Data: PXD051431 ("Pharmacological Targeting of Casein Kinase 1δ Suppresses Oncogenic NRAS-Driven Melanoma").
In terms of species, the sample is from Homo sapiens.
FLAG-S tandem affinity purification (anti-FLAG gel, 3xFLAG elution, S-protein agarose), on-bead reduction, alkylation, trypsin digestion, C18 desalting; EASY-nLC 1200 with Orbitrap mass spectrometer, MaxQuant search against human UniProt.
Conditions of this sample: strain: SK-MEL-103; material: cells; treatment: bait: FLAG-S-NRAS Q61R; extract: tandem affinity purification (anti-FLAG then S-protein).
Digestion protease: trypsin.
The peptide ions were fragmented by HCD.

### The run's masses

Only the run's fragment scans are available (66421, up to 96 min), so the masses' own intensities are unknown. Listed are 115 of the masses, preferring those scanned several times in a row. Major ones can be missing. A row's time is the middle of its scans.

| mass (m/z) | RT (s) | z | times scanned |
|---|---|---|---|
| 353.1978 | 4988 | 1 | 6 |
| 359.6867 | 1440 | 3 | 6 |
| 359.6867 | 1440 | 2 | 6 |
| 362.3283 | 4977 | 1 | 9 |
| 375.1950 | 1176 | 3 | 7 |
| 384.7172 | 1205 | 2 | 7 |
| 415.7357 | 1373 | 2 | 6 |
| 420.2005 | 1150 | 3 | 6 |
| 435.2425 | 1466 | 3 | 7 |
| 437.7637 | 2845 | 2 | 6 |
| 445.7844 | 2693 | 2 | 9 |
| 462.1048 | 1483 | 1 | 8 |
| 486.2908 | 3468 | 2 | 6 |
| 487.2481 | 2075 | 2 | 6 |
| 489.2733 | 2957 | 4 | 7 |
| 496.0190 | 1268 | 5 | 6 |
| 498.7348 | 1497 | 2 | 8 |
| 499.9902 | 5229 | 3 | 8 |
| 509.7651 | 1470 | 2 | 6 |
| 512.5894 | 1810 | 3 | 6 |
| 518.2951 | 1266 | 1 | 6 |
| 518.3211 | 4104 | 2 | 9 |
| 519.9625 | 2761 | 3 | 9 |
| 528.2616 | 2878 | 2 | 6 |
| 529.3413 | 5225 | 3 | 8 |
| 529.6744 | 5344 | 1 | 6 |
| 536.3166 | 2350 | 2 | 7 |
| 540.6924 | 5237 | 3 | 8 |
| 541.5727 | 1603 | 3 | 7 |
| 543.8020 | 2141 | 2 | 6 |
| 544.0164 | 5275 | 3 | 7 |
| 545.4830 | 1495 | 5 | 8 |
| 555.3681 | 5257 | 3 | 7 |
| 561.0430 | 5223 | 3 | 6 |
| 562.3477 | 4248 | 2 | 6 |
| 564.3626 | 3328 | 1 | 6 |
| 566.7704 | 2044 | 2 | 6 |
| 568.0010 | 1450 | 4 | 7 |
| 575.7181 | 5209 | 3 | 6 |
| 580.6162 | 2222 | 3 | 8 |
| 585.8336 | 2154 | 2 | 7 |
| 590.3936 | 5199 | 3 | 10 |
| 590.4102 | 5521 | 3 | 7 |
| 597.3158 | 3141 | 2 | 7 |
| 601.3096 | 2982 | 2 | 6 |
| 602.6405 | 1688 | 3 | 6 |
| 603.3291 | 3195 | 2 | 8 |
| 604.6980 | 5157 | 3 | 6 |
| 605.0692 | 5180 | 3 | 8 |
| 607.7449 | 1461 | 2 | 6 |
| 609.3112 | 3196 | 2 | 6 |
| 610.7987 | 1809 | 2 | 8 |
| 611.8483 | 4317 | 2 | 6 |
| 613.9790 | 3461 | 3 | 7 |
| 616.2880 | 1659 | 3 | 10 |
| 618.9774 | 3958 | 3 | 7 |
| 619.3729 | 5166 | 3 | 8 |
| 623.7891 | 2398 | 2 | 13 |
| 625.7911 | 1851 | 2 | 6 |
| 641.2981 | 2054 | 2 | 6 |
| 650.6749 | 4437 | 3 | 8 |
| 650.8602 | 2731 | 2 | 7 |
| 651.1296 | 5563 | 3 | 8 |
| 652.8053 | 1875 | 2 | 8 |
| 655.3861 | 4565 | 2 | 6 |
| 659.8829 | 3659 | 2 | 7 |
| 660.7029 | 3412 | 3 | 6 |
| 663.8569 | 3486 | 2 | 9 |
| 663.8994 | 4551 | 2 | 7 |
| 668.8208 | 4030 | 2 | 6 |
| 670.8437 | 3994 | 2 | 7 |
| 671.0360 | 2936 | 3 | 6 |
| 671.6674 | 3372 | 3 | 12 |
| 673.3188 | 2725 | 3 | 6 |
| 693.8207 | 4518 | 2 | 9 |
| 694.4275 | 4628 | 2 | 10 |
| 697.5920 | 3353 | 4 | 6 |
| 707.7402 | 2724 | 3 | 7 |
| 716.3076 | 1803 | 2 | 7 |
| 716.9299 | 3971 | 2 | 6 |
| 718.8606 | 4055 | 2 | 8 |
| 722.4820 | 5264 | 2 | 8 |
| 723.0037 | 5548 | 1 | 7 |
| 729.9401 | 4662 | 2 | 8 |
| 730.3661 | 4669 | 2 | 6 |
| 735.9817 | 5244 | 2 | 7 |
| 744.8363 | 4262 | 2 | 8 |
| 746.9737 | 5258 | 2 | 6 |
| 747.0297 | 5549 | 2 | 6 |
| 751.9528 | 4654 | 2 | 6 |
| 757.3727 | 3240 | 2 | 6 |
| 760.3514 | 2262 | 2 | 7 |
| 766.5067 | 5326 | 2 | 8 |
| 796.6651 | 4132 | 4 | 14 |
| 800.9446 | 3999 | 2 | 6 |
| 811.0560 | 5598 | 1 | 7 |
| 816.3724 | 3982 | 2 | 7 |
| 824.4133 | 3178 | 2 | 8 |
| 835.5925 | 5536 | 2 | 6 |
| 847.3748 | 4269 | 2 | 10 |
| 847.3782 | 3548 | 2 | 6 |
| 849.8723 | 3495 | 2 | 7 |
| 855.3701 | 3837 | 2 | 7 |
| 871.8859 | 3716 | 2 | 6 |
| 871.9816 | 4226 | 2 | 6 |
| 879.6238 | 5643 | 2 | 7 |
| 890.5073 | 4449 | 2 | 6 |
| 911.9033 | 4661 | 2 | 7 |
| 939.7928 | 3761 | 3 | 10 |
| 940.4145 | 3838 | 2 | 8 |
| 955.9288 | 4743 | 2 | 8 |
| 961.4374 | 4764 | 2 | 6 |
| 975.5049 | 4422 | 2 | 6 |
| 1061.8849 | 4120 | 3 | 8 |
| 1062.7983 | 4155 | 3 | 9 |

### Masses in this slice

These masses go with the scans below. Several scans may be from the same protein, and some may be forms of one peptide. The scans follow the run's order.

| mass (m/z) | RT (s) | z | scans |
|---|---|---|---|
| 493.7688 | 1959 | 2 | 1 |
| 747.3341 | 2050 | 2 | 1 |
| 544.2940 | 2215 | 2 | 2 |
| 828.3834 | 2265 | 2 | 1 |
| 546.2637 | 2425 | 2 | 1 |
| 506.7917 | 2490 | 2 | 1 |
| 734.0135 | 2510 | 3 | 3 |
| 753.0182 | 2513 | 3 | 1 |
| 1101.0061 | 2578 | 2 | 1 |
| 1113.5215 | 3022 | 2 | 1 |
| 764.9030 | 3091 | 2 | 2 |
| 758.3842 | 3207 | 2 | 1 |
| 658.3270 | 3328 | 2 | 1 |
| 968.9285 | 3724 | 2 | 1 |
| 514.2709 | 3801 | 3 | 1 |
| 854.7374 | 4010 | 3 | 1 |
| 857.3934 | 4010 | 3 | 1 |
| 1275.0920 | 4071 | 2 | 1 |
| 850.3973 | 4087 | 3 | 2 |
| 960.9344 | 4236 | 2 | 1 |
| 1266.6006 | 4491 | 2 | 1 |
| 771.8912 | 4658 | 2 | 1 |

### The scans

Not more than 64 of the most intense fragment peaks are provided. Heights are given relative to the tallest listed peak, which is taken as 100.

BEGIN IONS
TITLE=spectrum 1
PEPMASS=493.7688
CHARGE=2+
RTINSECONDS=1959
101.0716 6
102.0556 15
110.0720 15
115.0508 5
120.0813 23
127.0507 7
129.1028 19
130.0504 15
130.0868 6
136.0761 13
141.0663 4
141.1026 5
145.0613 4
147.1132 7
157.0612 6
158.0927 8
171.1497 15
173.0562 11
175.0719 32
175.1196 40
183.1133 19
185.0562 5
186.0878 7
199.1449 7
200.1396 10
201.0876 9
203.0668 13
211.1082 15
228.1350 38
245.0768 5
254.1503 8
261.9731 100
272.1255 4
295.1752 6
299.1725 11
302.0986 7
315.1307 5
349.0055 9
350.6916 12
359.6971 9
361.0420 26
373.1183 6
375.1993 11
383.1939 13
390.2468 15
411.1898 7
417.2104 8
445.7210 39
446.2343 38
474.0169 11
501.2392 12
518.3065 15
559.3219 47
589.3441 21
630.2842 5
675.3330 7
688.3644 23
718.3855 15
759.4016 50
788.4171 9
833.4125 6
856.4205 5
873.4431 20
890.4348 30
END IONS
Peaks accounted for: immonium E (102.06); y1-NH3 (158.09); y1 (175.12); a2 (200.14); b2-NH3 (211.11); b2 (228.14); internal AAE (272.13); b3 (299.17); internal NAE (315.13); y3 (375.20); b4-NH3 (411.19); y4 (446.23); y5 (559.32); y6 (688.36); y7 (759.40); y8-NH3 (856.42); y8 (873.44)
Candidate sequences: {"LNAELAAER": "99%"}

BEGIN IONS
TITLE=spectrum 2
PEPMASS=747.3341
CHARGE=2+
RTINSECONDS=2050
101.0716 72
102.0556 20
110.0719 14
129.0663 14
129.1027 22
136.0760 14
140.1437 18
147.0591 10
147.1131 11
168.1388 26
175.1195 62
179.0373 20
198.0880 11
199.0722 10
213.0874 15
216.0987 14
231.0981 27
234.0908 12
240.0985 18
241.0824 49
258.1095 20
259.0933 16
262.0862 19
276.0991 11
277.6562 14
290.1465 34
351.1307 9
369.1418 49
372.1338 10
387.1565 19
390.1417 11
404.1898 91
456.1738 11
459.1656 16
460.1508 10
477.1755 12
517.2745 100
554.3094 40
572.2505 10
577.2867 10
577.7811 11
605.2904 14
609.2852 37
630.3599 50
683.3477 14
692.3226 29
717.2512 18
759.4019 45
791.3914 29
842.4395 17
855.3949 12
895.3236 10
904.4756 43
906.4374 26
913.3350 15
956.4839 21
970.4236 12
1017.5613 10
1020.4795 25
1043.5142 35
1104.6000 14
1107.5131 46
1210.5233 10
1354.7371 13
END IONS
Peaks accounted for: immonium Q (101.07); a1 (102.06); y1 (175.12); internal QS-H2O (198.09); internal QS (216.10); a2 (231.10); internal NM(+15.99)-CO (234.09); internal EQ-H2O (240.10); b2-H2O (241.08); internal EQ (258.11); b2 (259.09); internal NM(+15.99) (262.09); y2 (290.15); b3-H2O (369.14); b3 (387.16); y3 (404.19); b4-H2O (456.17); internal QSNM(+15.99) (477.18); y4 (517.27); y10-H2O^2+ (609.29); y5 (630.36); b6-H2O (717.25); y6 (759.40); y7-CH4SO (842.44); y7 (906.44); y8-CH4SO (956.48); y8 (1020.48); y9-CH4SO (1043.51); y9 (1107.51)
Candidate sequences: {"EEQSNM(+15.99)ELLNDR": "99%"}

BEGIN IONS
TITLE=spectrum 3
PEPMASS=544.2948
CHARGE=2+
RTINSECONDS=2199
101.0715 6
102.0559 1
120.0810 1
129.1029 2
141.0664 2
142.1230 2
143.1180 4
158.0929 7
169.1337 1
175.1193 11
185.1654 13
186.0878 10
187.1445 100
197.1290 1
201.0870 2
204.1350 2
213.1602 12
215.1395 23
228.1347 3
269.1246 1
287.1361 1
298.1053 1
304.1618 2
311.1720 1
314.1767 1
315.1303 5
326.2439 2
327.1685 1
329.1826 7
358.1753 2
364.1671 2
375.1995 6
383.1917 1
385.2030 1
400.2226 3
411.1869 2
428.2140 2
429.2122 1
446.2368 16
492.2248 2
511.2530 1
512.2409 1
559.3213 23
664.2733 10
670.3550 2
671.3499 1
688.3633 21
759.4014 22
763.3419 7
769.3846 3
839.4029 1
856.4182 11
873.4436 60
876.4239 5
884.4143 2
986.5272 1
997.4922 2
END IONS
Against scan 1, the neutral mass is about 101.05 Da heavier. Recurring here: that scan's y1, y3, y4, y5, y6, y7 and y8. Shifted by that mass: that scan's b2 to 329.18 (b3 here), b3 to 400.22 (b4 here).
Peaks accounted for: immonium E (102.06); y1-NH3 (158.09); y1 (175.12); internal NA (186.09); a2 (187.14); b2-H2O (197.13); internal AE (201.09); b2 (215.14); internal LN (228.13); y2-NH3 (287.14); y2 (304.16); b3-H2O (311.17); internal NAE (315.13); b3 (329.18); y3-NH3 (358.18); y3 (375.20); b4-NH3 (383.19); b4 (400.22); internal LNAE (428.21); y4-NH3 (429.21); y4 (446.24); b5-H2O (511.25); b5-NH3 (512.24); y5 (559.32); y6-H2O (670.36); y6 (688.36); y7 (759.40); y8-NH3 (856.42); y8 (873.44); y9 (986.53)
Candidate sequences: {"TLNAELAAER": "99%"}

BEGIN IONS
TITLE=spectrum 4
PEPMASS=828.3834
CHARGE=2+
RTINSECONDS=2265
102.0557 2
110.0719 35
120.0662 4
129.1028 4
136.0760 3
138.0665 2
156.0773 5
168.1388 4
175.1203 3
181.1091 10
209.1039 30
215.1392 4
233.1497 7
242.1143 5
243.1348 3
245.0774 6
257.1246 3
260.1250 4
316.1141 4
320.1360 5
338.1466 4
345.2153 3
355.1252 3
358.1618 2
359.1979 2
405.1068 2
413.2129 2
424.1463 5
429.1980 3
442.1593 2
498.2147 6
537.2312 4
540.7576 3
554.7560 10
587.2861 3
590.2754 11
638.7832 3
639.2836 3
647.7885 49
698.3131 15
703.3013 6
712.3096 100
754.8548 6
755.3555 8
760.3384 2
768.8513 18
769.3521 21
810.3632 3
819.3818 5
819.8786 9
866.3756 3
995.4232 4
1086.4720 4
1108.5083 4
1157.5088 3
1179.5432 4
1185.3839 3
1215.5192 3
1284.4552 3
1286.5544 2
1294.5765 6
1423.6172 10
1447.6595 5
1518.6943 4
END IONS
Peaks accounted for: y1-H2O (102.06); immonium H (110.07); y1 (120.07); a2 (181.11); b2 (209.10); y2-H2O (215.14); y2 (233.15); internal EL (243.13); internal DE (245.08); internal ADE (316.11); b3-H2O (320.14); b3 (338.15); internal DEL (358.16); internal DELA (429.20); b8^2+ (498.21); b9^2+ (554.76); b10^2+ (590.28); b11-H2O^2+ (638.78); b11-H2O^2+ isotope (639.28); b11^2+ (647.79); b12-H2O^2+ (703.30); b12^2+ (712.31); b13-NH3^2+ (760.34); b13^2+ (768.85); b13^2+ isotope (769.35); prec-H2O^2+ (819.38); prec-H2O^2+ isotope (819.88); b7 (866.38); b8 (995.42); b9 (1108.51); b10 (1179.54); b11 (1294.58); b12 (1423.62); y12 (1447.66); y13 (1518.69)
Candidate sequences: {"HAEQERDELADEIT": "99%"}

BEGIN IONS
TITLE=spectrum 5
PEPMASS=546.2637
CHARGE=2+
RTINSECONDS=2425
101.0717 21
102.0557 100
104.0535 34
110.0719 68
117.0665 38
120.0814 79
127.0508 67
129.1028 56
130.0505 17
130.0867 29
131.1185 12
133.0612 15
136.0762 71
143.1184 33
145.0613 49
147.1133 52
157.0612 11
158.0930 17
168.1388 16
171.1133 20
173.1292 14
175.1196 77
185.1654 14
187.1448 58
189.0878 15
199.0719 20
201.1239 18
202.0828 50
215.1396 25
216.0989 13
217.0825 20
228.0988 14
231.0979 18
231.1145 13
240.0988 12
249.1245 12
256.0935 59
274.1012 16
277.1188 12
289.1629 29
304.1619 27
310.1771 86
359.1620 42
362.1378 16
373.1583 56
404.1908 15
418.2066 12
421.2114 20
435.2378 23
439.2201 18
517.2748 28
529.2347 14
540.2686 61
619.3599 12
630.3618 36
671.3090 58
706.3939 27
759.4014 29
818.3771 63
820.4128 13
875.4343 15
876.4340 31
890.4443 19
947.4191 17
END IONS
Compared with scan 2, this peptide measures about 402.14 Da lighter. Shared peaks include scan 2's y1, y3, y4, y5 and y6.
Peaks accounted for: immonium E (102.06); immonium M (104.05); y1-NH3 (158.09); y1 (175.12); b2 (202.08); y3 (404.19); y4 (517.27); y5 (630.36); b6-NH3 (671.31); y6 (759.40); y7 (890.44)
Candidate sequences: {"SNMELLNDR": "99%"}

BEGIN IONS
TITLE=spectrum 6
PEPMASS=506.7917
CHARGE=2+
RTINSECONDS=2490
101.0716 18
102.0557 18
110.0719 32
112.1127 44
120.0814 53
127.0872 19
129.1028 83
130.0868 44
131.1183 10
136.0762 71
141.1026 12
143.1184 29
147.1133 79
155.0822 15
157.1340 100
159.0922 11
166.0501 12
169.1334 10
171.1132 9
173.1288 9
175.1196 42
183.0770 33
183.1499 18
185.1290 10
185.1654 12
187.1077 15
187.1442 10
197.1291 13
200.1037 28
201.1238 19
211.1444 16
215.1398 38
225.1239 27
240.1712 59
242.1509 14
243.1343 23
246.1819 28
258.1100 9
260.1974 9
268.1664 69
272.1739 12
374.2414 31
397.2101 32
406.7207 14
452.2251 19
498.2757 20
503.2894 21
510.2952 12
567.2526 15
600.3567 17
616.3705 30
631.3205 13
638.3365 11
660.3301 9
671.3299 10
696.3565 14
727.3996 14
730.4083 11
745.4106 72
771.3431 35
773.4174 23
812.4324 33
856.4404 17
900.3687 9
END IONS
Peaks accounted for: immonium Q (101.07); immonium E (102.06); a1 (112.11); y1-H2O (129.10); y1-NH3 (130.09); y1 (147.11); a2 (240.17); y2 (246.18); internal EGA (258.11); b2 (268.17); y4 (374.24); b3 (397.21); prec-NH3^2+ (498.28); y5 (503.29); b4 (510.30); y6 (616.37); b6 (696.36); y7-H2O (727.40); y7 (745.41); y8-NH3 (856.44)
Candidate sequences: {"(+26.02)-LQELEGAVK": "90%"}

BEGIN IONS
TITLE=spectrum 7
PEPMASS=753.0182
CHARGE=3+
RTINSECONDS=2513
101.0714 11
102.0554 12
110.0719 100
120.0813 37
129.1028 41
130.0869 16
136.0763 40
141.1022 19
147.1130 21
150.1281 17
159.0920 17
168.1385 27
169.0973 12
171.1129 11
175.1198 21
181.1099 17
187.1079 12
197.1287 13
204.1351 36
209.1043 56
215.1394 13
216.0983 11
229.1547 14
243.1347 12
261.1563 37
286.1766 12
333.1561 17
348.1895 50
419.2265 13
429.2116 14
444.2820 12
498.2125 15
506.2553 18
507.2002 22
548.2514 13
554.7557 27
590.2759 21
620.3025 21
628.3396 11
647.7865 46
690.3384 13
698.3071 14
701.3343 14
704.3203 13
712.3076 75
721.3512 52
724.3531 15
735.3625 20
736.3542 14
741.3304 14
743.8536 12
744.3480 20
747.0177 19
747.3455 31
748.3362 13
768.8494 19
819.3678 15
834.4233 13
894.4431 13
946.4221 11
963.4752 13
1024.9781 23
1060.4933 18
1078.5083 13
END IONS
Peaks accounted for: no ion series assigned
Candidate sequences: none found

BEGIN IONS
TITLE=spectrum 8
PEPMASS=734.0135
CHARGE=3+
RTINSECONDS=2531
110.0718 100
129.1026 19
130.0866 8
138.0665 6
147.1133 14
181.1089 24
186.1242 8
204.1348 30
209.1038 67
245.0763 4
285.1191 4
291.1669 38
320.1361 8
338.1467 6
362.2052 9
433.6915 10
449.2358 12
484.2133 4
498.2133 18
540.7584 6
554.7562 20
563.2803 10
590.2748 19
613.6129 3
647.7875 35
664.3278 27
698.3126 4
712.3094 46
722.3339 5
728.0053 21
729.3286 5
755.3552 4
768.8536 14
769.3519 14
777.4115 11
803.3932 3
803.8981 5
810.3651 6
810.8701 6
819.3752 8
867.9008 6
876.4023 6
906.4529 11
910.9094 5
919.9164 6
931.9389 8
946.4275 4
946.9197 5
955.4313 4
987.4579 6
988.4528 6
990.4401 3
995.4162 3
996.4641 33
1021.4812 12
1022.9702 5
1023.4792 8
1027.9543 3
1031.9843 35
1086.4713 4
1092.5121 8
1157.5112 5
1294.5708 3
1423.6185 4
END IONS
Relative to scan 4, this peptide measures about 544.27 Da heavier. Shared peaks include scan 4's b8^2+, b9^2+, b10^2+, b11, b11^2+, b12, b12^2+ and b13^2+. Shifted by that mass: scan 4's y1 to 664.33 (y7 here), y2 to 777.41 (y8 here).
Peaks accounted for: immonium H (110.07); y1-H2O (129.10); y1-NH3 (130.09); y1 (147.11); a2 (181.11); y2-H2O (186.12); y2 (204.13); b2 (209.10); internal DE (245.08); y3 (291.17); b3-H2O (320.14); b3 (338.15); y4 (362.21); b7^2+ (433.69); y5 (449.24); b8^2+ (498.21); b9^2+ (554.76); y6 (563.28); b10^2+ (590.27); b11^2+ (647.79); y7 (664.33); b12^2+ (712.31); prec-H2O^3+ (728.01); b13^2+ (768.85); b13^2+ isotope (769.35); y8 (777.41); y15^2+ (803.39); y15^2+ isotope (803.90); b14-H2O^2+ (810.37); b14-NH3^2+ (810.87); b14^2+ (819.38); b15^2+ (876.40); y9 (906.45); b16-H2O^2+ (910.91); b16^2+ (919.92); y17^2+ (931.94); b17-H2O^2+ (946.43); b17-NH3^2+ (946.92); b17^2+ (955.43); y18-H2O^2+ (987.46); b18-NH3^2+ (990.44); b8 (995.42); y18^2+ (996.46); y10 (1021.48); y19-H2O^2+ (1022.97); y19-H2O^2+ isotope (1023.48); y19^2+ (1031.98); y11 (1092.51); b11 (1294.57); b12 (1423.62)
Candidate sequences: {"HAEQERDELADEITNSASGK": "99%"}

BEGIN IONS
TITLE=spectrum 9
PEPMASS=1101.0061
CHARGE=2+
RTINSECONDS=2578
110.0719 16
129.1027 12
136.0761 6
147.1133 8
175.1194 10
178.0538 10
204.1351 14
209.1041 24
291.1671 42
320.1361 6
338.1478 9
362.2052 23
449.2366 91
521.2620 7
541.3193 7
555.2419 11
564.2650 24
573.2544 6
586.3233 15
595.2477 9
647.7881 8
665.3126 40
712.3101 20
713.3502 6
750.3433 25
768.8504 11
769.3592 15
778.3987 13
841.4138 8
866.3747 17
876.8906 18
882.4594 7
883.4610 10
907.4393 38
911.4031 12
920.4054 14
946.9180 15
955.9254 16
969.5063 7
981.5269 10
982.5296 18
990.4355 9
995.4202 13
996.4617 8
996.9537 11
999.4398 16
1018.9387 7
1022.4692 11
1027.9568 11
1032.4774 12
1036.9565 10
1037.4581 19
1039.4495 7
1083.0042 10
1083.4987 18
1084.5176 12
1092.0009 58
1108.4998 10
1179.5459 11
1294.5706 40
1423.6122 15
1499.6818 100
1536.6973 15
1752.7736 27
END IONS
Relative to scan 8, the neutral mass is about 0.98 Da heavier. Recurring here: that scan's b12, b12^2+, b13^2+, y1, y2, y3, y4 and y5. Shifted by that mass, divided by the ion's charge: scan 8's b15^2+ to 876.89, b16^2+ to 920.41, b17^2+ to 955.93, y6 to 564.27, y7 to 665.31.
Peaks accounted for: immonium H (110.07); y1-H2O (129.10); y1 (147.11); y2 (204.14); b2 (209.10); y3 (291.17); b3-H2O (320.14); b3 (338.15); y4 (362.21); y5 (449.24); y6 (564.27); b5 (595.25); b11^2+ (647.79); y7 (665.31); b12^2+ (712.31); b13^2+ (768.85); b13^2+ isotope (769.36); y8 (778.40); b7 (866.37); b15^2+ (876.89); y9 (907.44); b16-H2O^2+ (911.40); b16^2+ (920.41); b17-H2O^2+ (946.92); b17^2+ (955.93); b18-H2O^2+ (990.44); b8 (995.42); y18^2+ (996.95); b18^2+ (999.44); b19-H2O^2+ (1018.94); y10 (1022.47); b19^2+ (1027.96); y19^2+ (1032.48); prec-H2O^2+ (1092.00); b9 (1108.50); b10 (1179.55); b11 (1294.57); b12 (1423.61); b13 (1536.70); b15 (1752.77)
Candidate sequences: {"HAEQERDELADEITN(+0.98)SASGK": "99%"}

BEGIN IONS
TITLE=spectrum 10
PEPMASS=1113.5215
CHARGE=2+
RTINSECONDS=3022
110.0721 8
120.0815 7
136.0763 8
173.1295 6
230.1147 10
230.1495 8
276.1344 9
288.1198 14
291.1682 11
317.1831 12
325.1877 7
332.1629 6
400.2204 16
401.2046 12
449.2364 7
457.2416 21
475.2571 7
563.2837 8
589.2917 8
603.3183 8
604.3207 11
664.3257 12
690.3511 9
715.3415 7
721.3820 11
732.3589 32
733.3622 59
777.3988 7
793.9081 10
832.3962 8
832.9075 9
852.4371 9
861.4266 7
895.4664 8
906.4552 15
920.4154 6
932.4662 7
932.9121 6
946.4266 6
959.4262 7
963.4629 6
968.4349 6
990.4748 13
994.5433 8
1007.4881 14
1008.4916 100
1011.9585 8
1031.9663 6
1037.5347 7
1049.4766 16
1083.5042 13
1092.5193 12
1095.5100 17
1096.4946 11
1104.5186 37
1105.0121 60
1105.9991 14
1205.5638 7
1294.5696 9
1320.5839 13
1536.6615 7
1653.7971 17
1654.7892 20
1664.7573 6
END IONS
Against scan 8, this peptide measures about 26.01 Da heavier. The peaks in common include that scan's y3, y5, y6, y7, y8, y9, y11 and y19^2+. Shifted by that mass, divided by the ion's charge: that scan's b11 to 1320.58, b14^2+ to 832.40, b16^2+ to 932.91, b17^2+ to 968.43.
Peaks accounted for: immonium H (110.07); y3 (291.17); y5 (449.24); y6 (563.28); y7 (664.33); y8 (777.40); b14^2+ (832.40); y9 (906.46); b16^2+ (932.91); b17-H2O^2+ (959.43); b17^2+ (968.43); b18^2+ (1011.96); y19^2+ (1031.97); y11 (1092.52); prec-H2O^2+ (1104.52); prec-NH3^2+ (1105.01); b10 (1205.56); b11 (1320.58)
Candidate sequences: {"(+26.02)-HAEQERDELADEITNSASGK": "80%"}

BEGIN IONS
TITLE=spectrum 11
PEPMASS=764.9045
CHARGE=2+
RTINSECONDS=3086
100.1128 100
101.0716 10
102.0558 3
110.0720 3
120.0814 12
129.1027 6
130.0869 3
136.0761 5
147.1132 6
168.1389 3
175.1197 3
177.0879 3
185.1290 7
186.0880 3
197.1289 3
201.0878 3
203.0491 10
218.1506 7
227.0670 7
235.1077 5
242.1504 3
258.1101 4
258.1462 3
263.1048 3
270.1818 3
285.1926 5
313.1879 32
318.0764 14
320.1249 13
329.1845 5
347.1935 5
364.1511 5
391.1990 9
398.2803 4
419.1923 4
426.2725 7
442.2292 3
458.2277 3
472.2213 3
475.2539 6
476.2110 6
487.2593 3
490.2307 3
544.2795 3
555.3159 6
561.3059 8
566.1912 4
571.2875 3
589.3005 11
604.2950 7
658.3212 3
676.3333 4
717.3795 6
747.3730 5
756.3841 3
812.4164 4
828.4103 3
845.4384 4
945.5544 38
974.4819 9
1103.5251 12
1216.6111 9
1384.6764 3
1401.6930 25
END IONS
Peaks accounted for: no ion series assigned
Candidate sequences: not identified

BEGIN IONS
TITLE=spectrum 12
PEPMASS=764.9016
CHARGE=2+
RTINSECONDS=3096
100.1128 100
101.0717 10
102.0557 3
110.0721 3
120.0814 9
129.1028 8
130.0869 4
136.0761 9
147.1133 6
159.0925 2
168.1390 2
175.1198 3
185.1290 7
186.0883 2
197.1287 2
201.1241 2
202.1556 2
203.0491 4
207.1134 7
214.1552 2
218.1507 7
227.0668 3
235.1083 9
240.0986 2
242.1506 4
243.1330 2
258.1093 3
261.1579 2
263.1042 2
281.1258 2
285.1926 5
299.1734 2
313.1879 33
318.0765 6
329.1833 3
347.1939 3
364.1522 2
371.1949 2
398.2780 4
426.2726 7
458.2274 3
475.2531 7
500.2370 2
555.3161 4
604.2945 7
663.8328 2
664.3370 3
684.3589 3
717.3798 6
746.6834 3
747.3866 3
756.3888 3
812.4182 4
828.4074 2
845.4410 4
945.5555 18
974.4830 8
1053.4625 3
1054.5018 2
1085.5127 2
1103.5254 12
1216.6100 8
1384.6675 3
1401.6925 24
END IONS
Peaks accounted for: no ion series assigned
Candidate sequences: no confident match

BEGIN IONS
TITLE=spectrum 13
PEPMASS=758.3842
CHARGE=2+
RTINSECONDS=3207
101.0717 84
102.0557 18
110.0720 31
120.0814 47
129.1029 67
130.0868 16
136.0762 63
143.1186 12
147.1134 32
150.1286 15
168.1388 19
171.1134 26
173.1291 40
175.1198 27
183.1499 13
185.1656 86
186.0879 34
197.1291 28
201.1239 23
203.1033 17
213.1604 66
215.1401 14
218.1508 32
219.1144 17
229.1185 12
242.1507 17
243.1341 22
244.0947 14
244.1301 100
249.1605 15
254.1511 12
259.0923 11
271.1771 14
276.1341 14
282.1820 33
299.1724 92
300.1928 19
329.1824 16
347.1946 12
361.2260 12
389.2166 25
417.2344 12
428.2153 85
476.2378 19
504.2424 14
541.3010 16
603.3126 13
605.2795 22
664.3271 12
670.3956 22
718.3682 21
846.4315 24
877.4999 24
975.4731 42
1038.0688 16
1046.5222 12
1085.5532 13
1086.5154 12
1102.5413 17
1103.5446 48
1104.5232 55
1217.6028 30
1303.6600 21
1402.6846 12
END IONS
Peaks accounted for: immonium Q (101.07); immonium E (102.06); y1-H2O (129.10); y1-NH3 (130.09); a2 (143.12); y1 (147.11); b2 (171.11); y2-NH3 (201.12); y2 (218.15); a3 (271.18); b3 (299.17); y3-H2O (329.18); y3 (347.19); internal GQLE (428.22); y4 (476.24); b5 (541.30); y5 (605.28); y11-H2O^2+ (664.33); y6 (718.37); y7 (846.43); y8 (975.47); y9-H2O (1086.52); y9 (1104.52); y10 (1217.60); y12 (1402.68)
Candidate sequences: {"IGQLEEQLEQ(+0.98)EAK": "99%"}

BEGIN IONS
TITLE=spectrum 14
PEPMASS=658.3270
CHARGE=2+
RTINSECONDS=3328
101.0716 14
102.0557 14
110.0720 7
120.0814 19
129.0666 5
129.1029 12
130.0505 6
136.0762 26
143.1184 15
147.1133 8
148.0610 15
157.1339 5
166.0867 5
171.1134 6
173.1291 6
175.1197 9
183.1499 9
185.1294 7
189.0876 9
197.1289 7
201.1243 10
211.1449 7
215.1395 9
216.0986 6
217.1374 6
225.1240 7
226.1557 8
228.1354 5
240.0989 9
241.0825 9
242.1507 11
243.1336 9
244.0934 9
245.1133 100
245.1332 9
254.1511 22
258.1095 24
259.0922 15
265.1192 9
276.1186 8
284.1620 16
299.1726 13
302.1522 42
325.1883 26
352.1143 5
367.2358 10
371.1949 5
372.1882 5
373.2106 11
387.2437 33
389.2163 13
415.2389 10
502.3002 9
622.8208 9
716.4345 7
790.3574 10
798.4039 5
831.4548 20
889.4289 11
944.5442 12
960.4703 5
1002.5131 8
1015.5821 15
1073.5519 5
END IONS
Compared with scan 13, this peptide measures about 200.11 Da lighter. Shared peaks include that scan's b2 and b3. Moved by the same mass: scan 13's y4 to 276.12 (y2 here).
Peaks accounted for: immonium Q (101.07); immonium E (102.06); y1-H2O (130.05); a2 (143.12); y1 (148.06); b2 (171.11); y2-H2O (258.11); y2-NH3 (259.09); y2 (276.12); b3 (299.17); b7 (798.40)
Candidate sequences: {"IGQLEEQLEQE": "85%"}

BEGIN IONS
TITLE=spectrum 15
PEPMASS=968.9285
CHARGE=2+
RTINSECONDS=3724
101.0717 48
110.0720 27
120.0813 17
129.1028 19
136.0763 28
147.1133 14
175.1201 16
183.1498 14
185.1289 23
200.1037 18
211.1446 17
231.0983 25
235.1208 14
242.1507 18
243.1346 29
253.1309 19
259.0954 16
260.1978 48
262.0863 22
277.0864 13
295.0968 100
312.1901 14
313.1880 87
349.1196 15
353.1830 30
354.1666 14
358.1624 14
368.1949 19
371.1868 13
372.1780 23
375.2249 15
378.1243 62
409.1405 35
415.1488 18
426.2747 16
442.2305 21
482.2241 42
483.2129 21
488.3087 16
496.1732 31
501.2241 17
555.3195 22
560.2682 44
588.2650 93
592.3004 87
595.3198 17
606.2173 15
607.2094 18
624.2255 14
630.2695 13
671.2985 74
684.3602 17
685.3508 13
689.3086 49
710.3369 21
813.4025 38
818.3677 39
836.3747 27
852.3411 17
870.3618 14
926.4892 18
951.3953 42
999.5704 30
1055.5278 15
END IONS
Peaks accounted for: immonium Q (101.07); b2 (185.13); y2-CH4SO (231.10); y2-H2O (277.09); y2 (295.10); b3 (313.19); internal SNM(+15.99) (349.12); internal LEE-H2O (354.17); internal LEE (372.18); y3 (409.14); b4 (426.27); internal AQLE (442.23); y4 (496.17); internal LEEE (501.22); b5 (555.32); y5-H2O (606.22); y5-NH3 (607.21); y5 (624.23); b6 (684.36); b7 (813.40); b8 (926.49); b9 (1055.53)
Candidate sequences: {"IAQLEEELEEEQSNM(+15.99)E": "99%"}

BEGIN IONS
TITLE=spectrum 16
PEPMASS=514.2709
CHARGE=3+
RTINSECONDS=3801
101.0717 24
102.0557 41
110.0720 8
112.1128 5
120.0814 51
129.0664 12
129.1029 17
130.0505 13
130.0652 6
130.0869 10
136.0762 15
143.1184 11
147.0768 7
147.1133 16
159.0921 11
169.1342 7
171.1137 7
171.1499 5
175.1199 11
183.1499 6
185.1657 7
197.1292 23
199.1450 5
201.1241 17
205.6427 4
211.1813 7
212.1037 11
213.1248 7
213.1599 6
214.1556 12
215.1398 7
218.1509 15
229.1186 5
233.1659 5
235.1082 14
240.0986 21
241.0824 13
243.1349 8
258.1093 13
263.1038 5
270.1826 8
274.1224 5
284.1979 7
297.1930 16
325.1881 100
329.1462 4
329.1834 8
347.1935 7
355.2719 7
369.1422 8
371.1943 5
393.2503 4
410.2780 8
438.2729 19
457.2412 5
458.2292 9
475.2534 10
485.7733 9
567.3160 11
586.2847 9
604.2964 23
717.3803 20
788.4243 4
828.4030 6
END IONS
Compared with scan 13, this peptide measures about 25.04 Da heavier. Shared peaks include scan 13's y1, y2 and y3.
Peaks accounted for: immonium Q (101.07); immonium E (102.06); a1 (112.11); y1-H2O (129.10); y1-NH3 (130.09); y1 (147.11); a2 (169.13); b2 (197.13); y2-NH3 (201.12); internal LE-CO (215.14); y2 (218.15); internal EQ-H2O (240.10); internal LE (243.13); internal EQ (258.11); a3 (297.19); b3 (325.19); internal QEA (329.15); y3-H2O (329.18); y3 (347.19); internal QLE (371.19); a4 (410.28); b4 (438.27); y4-H2O (457.24); y4-NH3 (458.23); y4 (475.25); b5 (567.32); y5-H2O (586.28); y5 (604.30); y6 (717.38)
Candidate sequences: {"(+26.02)-IGQLEEQLEQEAK": "90%"}

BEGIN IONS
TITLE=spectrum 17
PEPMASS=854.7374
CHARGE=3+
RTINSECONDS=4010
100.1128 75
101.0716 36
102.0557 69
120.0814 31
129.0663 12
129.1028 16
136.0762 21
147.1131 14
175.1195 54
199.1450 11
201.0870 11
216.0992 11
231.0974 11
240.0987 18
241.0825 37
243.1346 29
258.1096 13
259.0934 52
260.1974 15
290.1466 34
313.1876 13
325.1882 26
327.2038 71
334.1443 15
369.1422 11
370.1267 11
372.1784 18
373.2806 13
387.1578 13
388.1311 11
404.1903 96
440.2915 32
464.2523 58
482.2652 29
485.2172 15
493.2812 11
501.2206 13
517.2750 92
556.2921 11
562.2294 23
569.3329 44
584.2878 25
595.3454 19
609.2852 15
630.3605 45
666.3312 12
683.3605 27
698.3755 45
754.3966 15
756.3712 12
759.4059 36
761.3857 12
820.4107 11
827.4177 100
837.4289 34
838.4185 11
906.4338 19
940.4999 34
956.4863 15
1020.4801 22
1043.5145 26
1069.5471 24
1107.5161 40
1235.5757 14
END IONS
Peaks accounted for: no ion series assigned
Candidate sequences: unassigned

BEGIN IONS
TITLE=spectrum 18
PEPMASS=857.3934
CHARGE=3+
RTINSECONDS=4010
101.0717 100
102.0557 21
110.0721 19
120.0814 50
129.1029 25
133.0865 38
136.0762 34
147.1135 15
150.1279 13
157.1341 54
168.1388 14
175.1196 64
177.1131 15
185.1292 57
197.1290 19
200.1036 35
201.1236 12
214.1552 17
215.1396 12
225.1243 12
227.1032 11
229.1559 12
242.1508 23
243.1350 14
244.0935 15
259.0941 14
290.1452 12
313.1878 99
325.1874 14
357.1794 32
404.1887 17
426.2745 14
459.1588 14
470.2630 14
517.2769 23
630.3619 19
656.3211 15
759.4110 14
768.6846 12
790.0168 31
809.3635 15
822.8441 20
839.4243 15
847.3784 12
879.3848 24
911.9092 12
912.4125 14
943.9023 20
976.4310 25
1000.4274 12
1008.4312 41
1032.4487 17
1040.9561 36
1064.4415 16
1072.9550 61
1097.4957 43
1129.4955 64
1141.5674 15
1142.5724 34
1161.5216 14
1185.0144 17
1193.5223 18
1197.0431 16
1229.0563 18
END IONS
Against scan 15, the neutral mass is about 633.32 Da heavier. The peaks in common include scan 15's b2, b3 and b4.
Peaks accounted for: immonium Q (101.07); immonium E (102.06); a2 (157.13); y1 (175.12); b2 (185.13); internal AQ (200.10); internal QL-CO (214.16); internal LE-CO (215.14); internal LE-H2O (225.12); internal QL (242.15); internal LE (243.14); internal EE (259.09); y2 (290.15); b3 (313.19); y3 (404.19); b4 (426.27); internal ELLN (470.26); y4 (517.28); y5 (630.36); y6 (759.41); y13^2+ (822.84); y14^2+ (879.38); y15-CH4SO^2+ (911.91); y15-CH4SO^2+ isotope (912.41); y15^2+ (943.90); y16-CH4SO^2+ (976.43); y16^2+ (1008.43); y17-CH4SO^2+ (1040.96); y17-NH3^2+ (1064.44); y17^2+ (1072.96); y18-CH4SO^2+ (1097.50); y18^2+ (1129.50); y19-CH4SO^2+ (1161.52); y19-NH3^2+ (1185.01); y19^2+ (1193.52); y20-CH4SO^2+ (1197.04); y20^2+ (1229.06)
Candidate sequences: {"IAQLEEELEEEQSNM(+15.99)ELLNDR + a sodium ion in place of a proton (+21.982 Da) (site open)": "90%"}

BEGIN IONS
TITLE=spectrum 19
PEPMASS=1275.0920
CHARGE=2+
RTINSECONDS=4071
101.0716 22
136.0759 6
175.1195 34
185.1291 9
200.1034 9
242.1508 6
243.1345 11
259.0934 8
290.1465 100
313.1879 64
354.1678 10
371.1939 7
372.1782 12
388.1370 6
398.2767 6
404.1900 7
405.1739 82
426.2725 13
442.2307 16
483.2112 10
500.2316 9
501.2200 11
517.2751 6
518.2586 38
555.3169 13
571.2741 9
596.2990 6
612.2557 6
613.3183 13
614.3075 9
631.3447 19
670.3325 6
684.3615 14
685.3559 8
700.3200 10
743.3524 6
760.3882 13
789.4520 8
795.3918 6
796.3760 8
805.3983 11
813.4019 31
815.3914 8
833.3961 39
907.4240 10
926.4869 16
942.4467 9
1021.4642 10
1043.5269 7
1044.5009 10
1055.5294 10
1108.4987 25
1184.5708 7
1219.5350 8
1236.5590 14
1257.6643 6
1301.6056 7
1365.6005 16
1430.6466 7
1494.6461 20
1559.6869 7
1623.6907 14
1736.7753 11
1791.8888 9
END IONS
Relative to scan 18, the neutral mass is about 20.99 Da lighter. Recurring here: that scan's b2, b3, b4, y1 and y2.
Peaks accounted for: immonium Q (101.07); y1 (175.12); b2 (185.13); internal AQ (200.10); internal QL (242.15); internal LE (243.13); internal EE (259.09); y2 (290.15); b3 (313.19); internal LEE-H2O (354.17); internal QLE (371.19); internal LEE (372.18); internal EEE (388.14); a4 (398.28); y3 (405.17); b4 (426.27); internal AQLE (442.23); internal LEEE (501.22); y4 (518.26); b5 (555.32); y5 (631.34); b6 (684.36); y6-NH3 (743.35); y6 (760.39); b7-H2O (795.39); b7-NH3 (796.38); b7 (813.40); y7 (907.42); b8 (926.49); y8 (1021.46); y9-CH4SO (1044.50); b9 (1055.53); y9 (1108.50); b10 (1184.57); y10-NH3 (1219.54); y10 (1236.56); y11-CH4SO (1301.61); y11 (1365.60); y12-CH4SO (1430.65); y12 (1494.65); y13-CH4SO (1559.69); y13 (1623.69); y14 (1736.78)
Candidate sequences: {"IAQLEEELEEEQSNM(+15.99)ELLN(+0.98)DR": "99%"}

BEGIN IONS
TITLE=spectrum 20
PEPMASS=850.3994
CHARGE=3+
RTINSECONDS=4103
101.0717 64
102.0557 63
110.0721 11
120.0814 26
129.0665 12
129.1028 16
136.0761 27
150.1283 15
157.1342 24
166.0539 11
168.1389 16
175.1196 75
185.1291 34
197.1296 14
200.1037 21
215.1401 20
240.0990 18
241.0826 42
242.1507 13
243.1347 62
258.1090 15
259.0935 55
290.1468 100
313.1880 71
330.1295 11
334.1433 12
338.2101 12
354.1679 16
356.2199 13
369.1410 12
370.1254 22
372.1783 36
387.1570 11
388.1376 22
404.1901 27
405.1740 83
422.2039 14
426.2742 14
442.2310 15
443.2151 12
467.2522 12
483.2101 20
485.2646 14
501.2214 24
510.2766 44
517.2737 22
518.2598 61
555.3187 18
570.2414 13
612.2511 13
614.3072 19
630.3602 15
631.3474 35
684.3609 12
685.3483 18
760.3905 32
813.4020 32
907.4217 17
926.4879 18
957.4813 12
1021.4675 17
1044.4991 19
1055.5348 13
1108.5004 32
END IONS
Same neutral mass as scan 19, at another charge. Recurring here: that scan's y2, y3, y4, y5, y6, y7, y8 and y9.
Peaks accounted for: immonium Q (101.07); immonium E (102.06); a2 (157.13); y1 (175.12); b2 (185.13); internal AQ (200.10); internal LE-CO (215.14); internal EQ-H2O (240.10); internal EE-H2O (241.08); internal QL (242.15); internal LE (243.13); internal EQ (258.11); internal EE (259.09); y2 (290.15); b3 (313.19); internal ELL-H2O (338.21); internal ELL (356.22); internal EEE-H2O (370.13); y6-NH3^2+ (372.18); internal EEE (388.14); y3 (405.17); b4 (426.27); internal AQLE (442.23); internal LEEE (501.22); y4 (518.26); b5 (555.32); y5 (631.35); b6 (684.36); y6 (760.39); b7 (813.40); y7 (907.42); b8 (926.49); y8 (1021.47); y9-CH4SO (1044.50); b9 (1055.53); y9 (1108.50)
Candidate sequences: {"IAQLEEELEEEQSNM(+15.99)ELLN(+0.98)DR": "98%"}

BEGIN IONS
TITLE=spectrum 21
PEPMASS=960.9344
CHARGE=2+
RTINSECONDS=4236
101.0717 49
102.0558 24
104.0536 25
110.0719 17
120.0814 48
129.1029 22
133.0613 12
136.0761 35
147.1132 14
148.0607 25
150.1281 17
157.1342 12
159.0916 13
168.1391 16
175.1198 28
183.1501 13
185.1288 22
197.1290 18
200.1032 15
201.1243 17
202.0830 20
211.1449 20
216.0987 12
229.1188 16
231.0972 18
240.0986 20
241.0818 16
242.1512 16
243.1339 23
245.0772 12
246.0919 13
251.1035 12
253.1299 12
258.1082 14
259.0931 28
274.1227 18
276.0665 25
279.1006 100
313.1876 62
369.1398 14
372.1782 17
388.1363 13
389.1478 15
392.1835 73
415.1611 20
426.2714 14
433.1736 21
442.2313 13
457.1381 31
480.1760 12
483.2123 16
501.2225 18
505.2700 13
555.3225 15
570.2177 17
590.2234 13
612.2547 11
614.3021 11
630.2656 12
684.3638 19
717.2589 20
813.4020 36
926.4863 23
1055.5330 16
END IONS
Against scan 15, this peptide measures about 15.99 Da lighter. Recurring here: scan 15's b2, b3, b4, b6, b7, b8 and b9. Moved by the same mass: scan 15's y2 to 279.10, y4 to 480.18.
Peaks accounted for: immonium Q (101.07); immonium E (102.06); immonium M (104.05); y1 (148.06); a2 (157.13); b2 (185.13); y2 (279.10); b3 (313.19); internal LEE (372.18); internal EEE (388.14); b4 (426.27); internal AQLE (442.23); y4 (480.18); internal LEEE (501.22); y5-H2O (590.22); b6 (684.36); b7 (813.40); b8 (926.49); b9 (1055.53)
Candidate sequences: {"IAQLEEELEEEQSNME": "99%"}

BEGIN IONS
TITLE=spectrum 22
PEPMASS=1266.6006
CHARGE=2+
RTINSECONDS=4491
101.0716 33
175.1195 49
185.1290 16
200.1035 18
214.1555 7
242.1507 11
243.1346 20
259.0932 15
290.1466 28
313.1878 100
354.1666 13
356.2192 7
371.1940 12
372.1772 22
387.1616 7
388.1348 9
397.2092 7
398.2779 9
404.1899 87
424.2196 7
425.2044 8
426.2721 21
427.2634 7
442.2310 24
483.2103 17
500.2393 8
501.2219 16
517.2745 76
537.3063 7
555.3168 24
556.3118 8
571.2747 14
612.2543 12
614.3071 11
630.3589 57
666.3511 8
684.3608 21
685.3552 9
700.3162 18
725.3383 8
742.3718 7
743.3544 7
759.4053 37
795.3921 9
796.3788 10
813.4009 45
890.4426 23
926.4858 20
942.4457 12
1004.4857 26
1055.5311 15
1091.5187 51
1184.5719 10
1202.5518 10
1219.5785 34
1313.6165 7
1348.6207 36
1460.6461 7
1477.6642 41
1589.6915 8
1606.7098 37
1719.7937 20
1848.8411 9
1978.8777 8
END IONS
Compared with scan 21, this peptide measures about 611.33 Da heavier. Recurring here: that scan's b2, b3, b4, b6, b7, b8 and b9. Shifted by that mass: that scan's y1 to 759.41 (y6 here), y2 to 890.44 (y7 here), y4 to 1091.52 (y9 here).
Peaks accounted for: immonium Q (101.07); y1 (175.12); b2 (185.13); internal AQ (200.10); internal QL-CO (214.16); internal QL (242.15); internal LE (243.13); internal EE (259.09); y2 (290.15); b3 (313.19); internal LEE-H2O (354.17); internal ELL (356.22); internal QLE (371.19); internal LEE (372.18); y3-NH3 (387.16); internal EEE (388.13); a4 (398.28); y3 (404.19); b4 (426.27); internal AQLE (442.23); internal QLEE (500.24); internal LEEE (501.22); y4 (517.27); b5-H2O (537.31); b5 (555.32); y5 (630.36); b6-H2O (666.35); b6 (684.36); y6-NH3 (742.37); y6 (759.41); b7-H2O (795.39); b7-NH3 (796.38); b7 (813.40); y7 (890.44); b8 (926.49); y8 (1004.49); b9 (1055.53); y9 (1091.52); b10 (1184.57); y10-NH3 (1202.55); y10 (1219.58); b11 (1313.62); y11 (1348.62); y12-NH3 (1460.65); y12 (1477.66); y13-NH3 (1589.69); y13 (1606.71); y14 (1719.79); y15 (1848.84)
Candidate sequences: {"IAQLEEELEEEQSNMELLNDR": "99%"}

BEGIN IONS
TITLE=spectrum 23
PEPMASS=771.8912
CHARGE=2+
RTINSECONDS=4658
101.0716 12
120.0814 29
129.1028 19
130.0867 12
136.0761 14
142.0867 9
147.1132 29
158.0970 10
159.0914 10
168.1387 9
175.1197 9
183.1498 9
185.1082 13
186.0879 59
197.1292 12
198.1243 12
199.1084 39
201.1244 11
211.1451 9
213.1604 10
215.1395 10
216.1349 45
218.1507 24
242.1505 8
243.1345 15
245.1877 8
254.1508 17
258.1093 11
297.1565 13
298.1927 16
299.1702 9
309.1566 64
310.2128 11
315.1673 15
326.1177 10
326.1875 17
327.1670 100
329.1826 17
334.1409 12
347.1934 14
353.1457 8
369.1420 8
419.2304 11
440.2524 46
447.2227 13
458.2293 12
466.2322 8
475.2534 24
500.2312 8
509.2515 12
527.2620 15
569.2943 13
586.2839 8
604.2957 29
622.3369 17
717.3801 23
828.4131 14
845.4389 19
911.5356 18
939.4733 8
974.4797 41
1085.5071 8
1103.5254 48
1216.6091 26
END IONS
Relative to scan 16, the neutral mass is about 1.98 Da heavier. Shared peaks include scan 16's y1, y2, y3, y4, y5 and y6. Moved by the same mass: scan 16's b2 to 199.11, b3 to 327.17, b4 to 440.25, b5 to 569.29.
Peaks accounted for: immonium Q (101.07); y1-H2O (129.10); y1-NH3 (130.09); b1 (142.09); y1 (147.11); internal GQ (186.09); b2 (199.11); y2-NH3 (201.12); internal LE-CO (215.14); y2 (218.15); internal QL (242.15); internal LE (243.13); internal EQ (258.11); a3 (299.17); b3-H2O (309.16); b3 (327.17); y3-H2O (329.18); y3 (347.19); b4 (440.25); y4-NH3 (458.23); y4 (475.25); b5 (569.29); y5-H2O (586.28); y5 (604.30); y6 (717.38); y7-NH3 (828.41); y7 (845.44); b8 (939.47); y8 (974.48); y9-H2O (1085.51); y9 (1103.53); y10 (1216.61)
Candidate sequences: {"(+27.99)-IGQLEEQLEQEAK": "90%"}

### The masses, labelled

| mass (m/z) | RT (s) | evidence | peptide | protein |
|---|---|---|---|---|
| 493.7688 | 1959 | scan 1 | LNAELAAER | MYH10 |
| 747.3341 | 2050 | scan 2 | EEQSNM(+15.99)ELLNDR | MYH10 |
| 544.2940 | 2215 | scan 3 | TLNAELAAER | MYH10 |
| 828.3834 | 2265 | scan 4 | HAEQERDELADEIT | MYH10 |
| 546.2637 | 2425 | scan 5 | SNMELLNDR | MYH10 |
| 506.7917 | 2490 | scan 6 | (+26.02)-LQELEGAVK | MYH10 |
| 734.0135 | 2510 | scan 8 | HAEQERDELADEITNSASGK | MYH10 |
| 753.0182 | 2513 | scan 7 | no label | - |
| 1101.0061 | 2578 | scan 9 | HAEQERDELADEITN(+0.98)SASGK | MYH10 |
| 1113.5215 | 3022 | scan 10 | (+26.02)-HAEQERDELADEITNSASGK (uncertain) | MYH10, if the peptide is right |
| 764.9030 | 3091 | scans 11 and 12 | no label | - |
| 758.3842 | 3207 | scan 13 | IGQLEEQLEQ(+0.98)EAK | MYH10 |
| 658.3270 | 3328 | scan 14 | IGQLEEQLEQE | MYH10 |
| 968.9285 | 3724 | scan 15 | IAQLEEELEEEQSNM(+15.99)E | MYH10 |
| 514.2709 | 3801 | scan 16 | (+26.02)-IGQLEEQLEQEAK | MYH10 |
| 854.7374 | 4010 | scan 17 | no label | - |
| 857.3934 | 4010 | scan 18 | IAQLEEELEEEQSNM(+15.99)ELLNDR, carrying a sodium ion in place of a proton (+21.982 Da) at an undetermined site | MYH10 |
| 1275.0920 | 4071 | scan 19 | IAQLEEELEEEQSNM(+15.99)ELLN(+0.98)DR | MYH10 |
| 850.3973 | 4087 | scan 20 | IAQLEEELEEEQSNM(+15.99)ELLN(+0.98)DR | MYH10 |
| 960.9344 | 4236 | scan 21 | IAQLEEELEEEQSNME | MYH10 |
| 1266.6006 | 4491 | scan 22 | IAQLEEELEEEQSNMELLNDR | MYH10 |
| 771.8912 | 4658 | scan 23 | (+27.99)-IGQLEEQLEQEAK | MYH10 |

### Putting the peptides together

- Scans 1, 2, 3, 4, 5, 6, 8, 9, 13, 14, 15, 16, 18, 19, 20, 21, 22 and 23: 11 peptides of Myosin-10 (MYH10, P35580). These scans cover residues 1705-1724, 1738-1758, 1768-1777, 1801-1809 and 1823-1835 of its 1976 residues. Scan 10 may belong here too.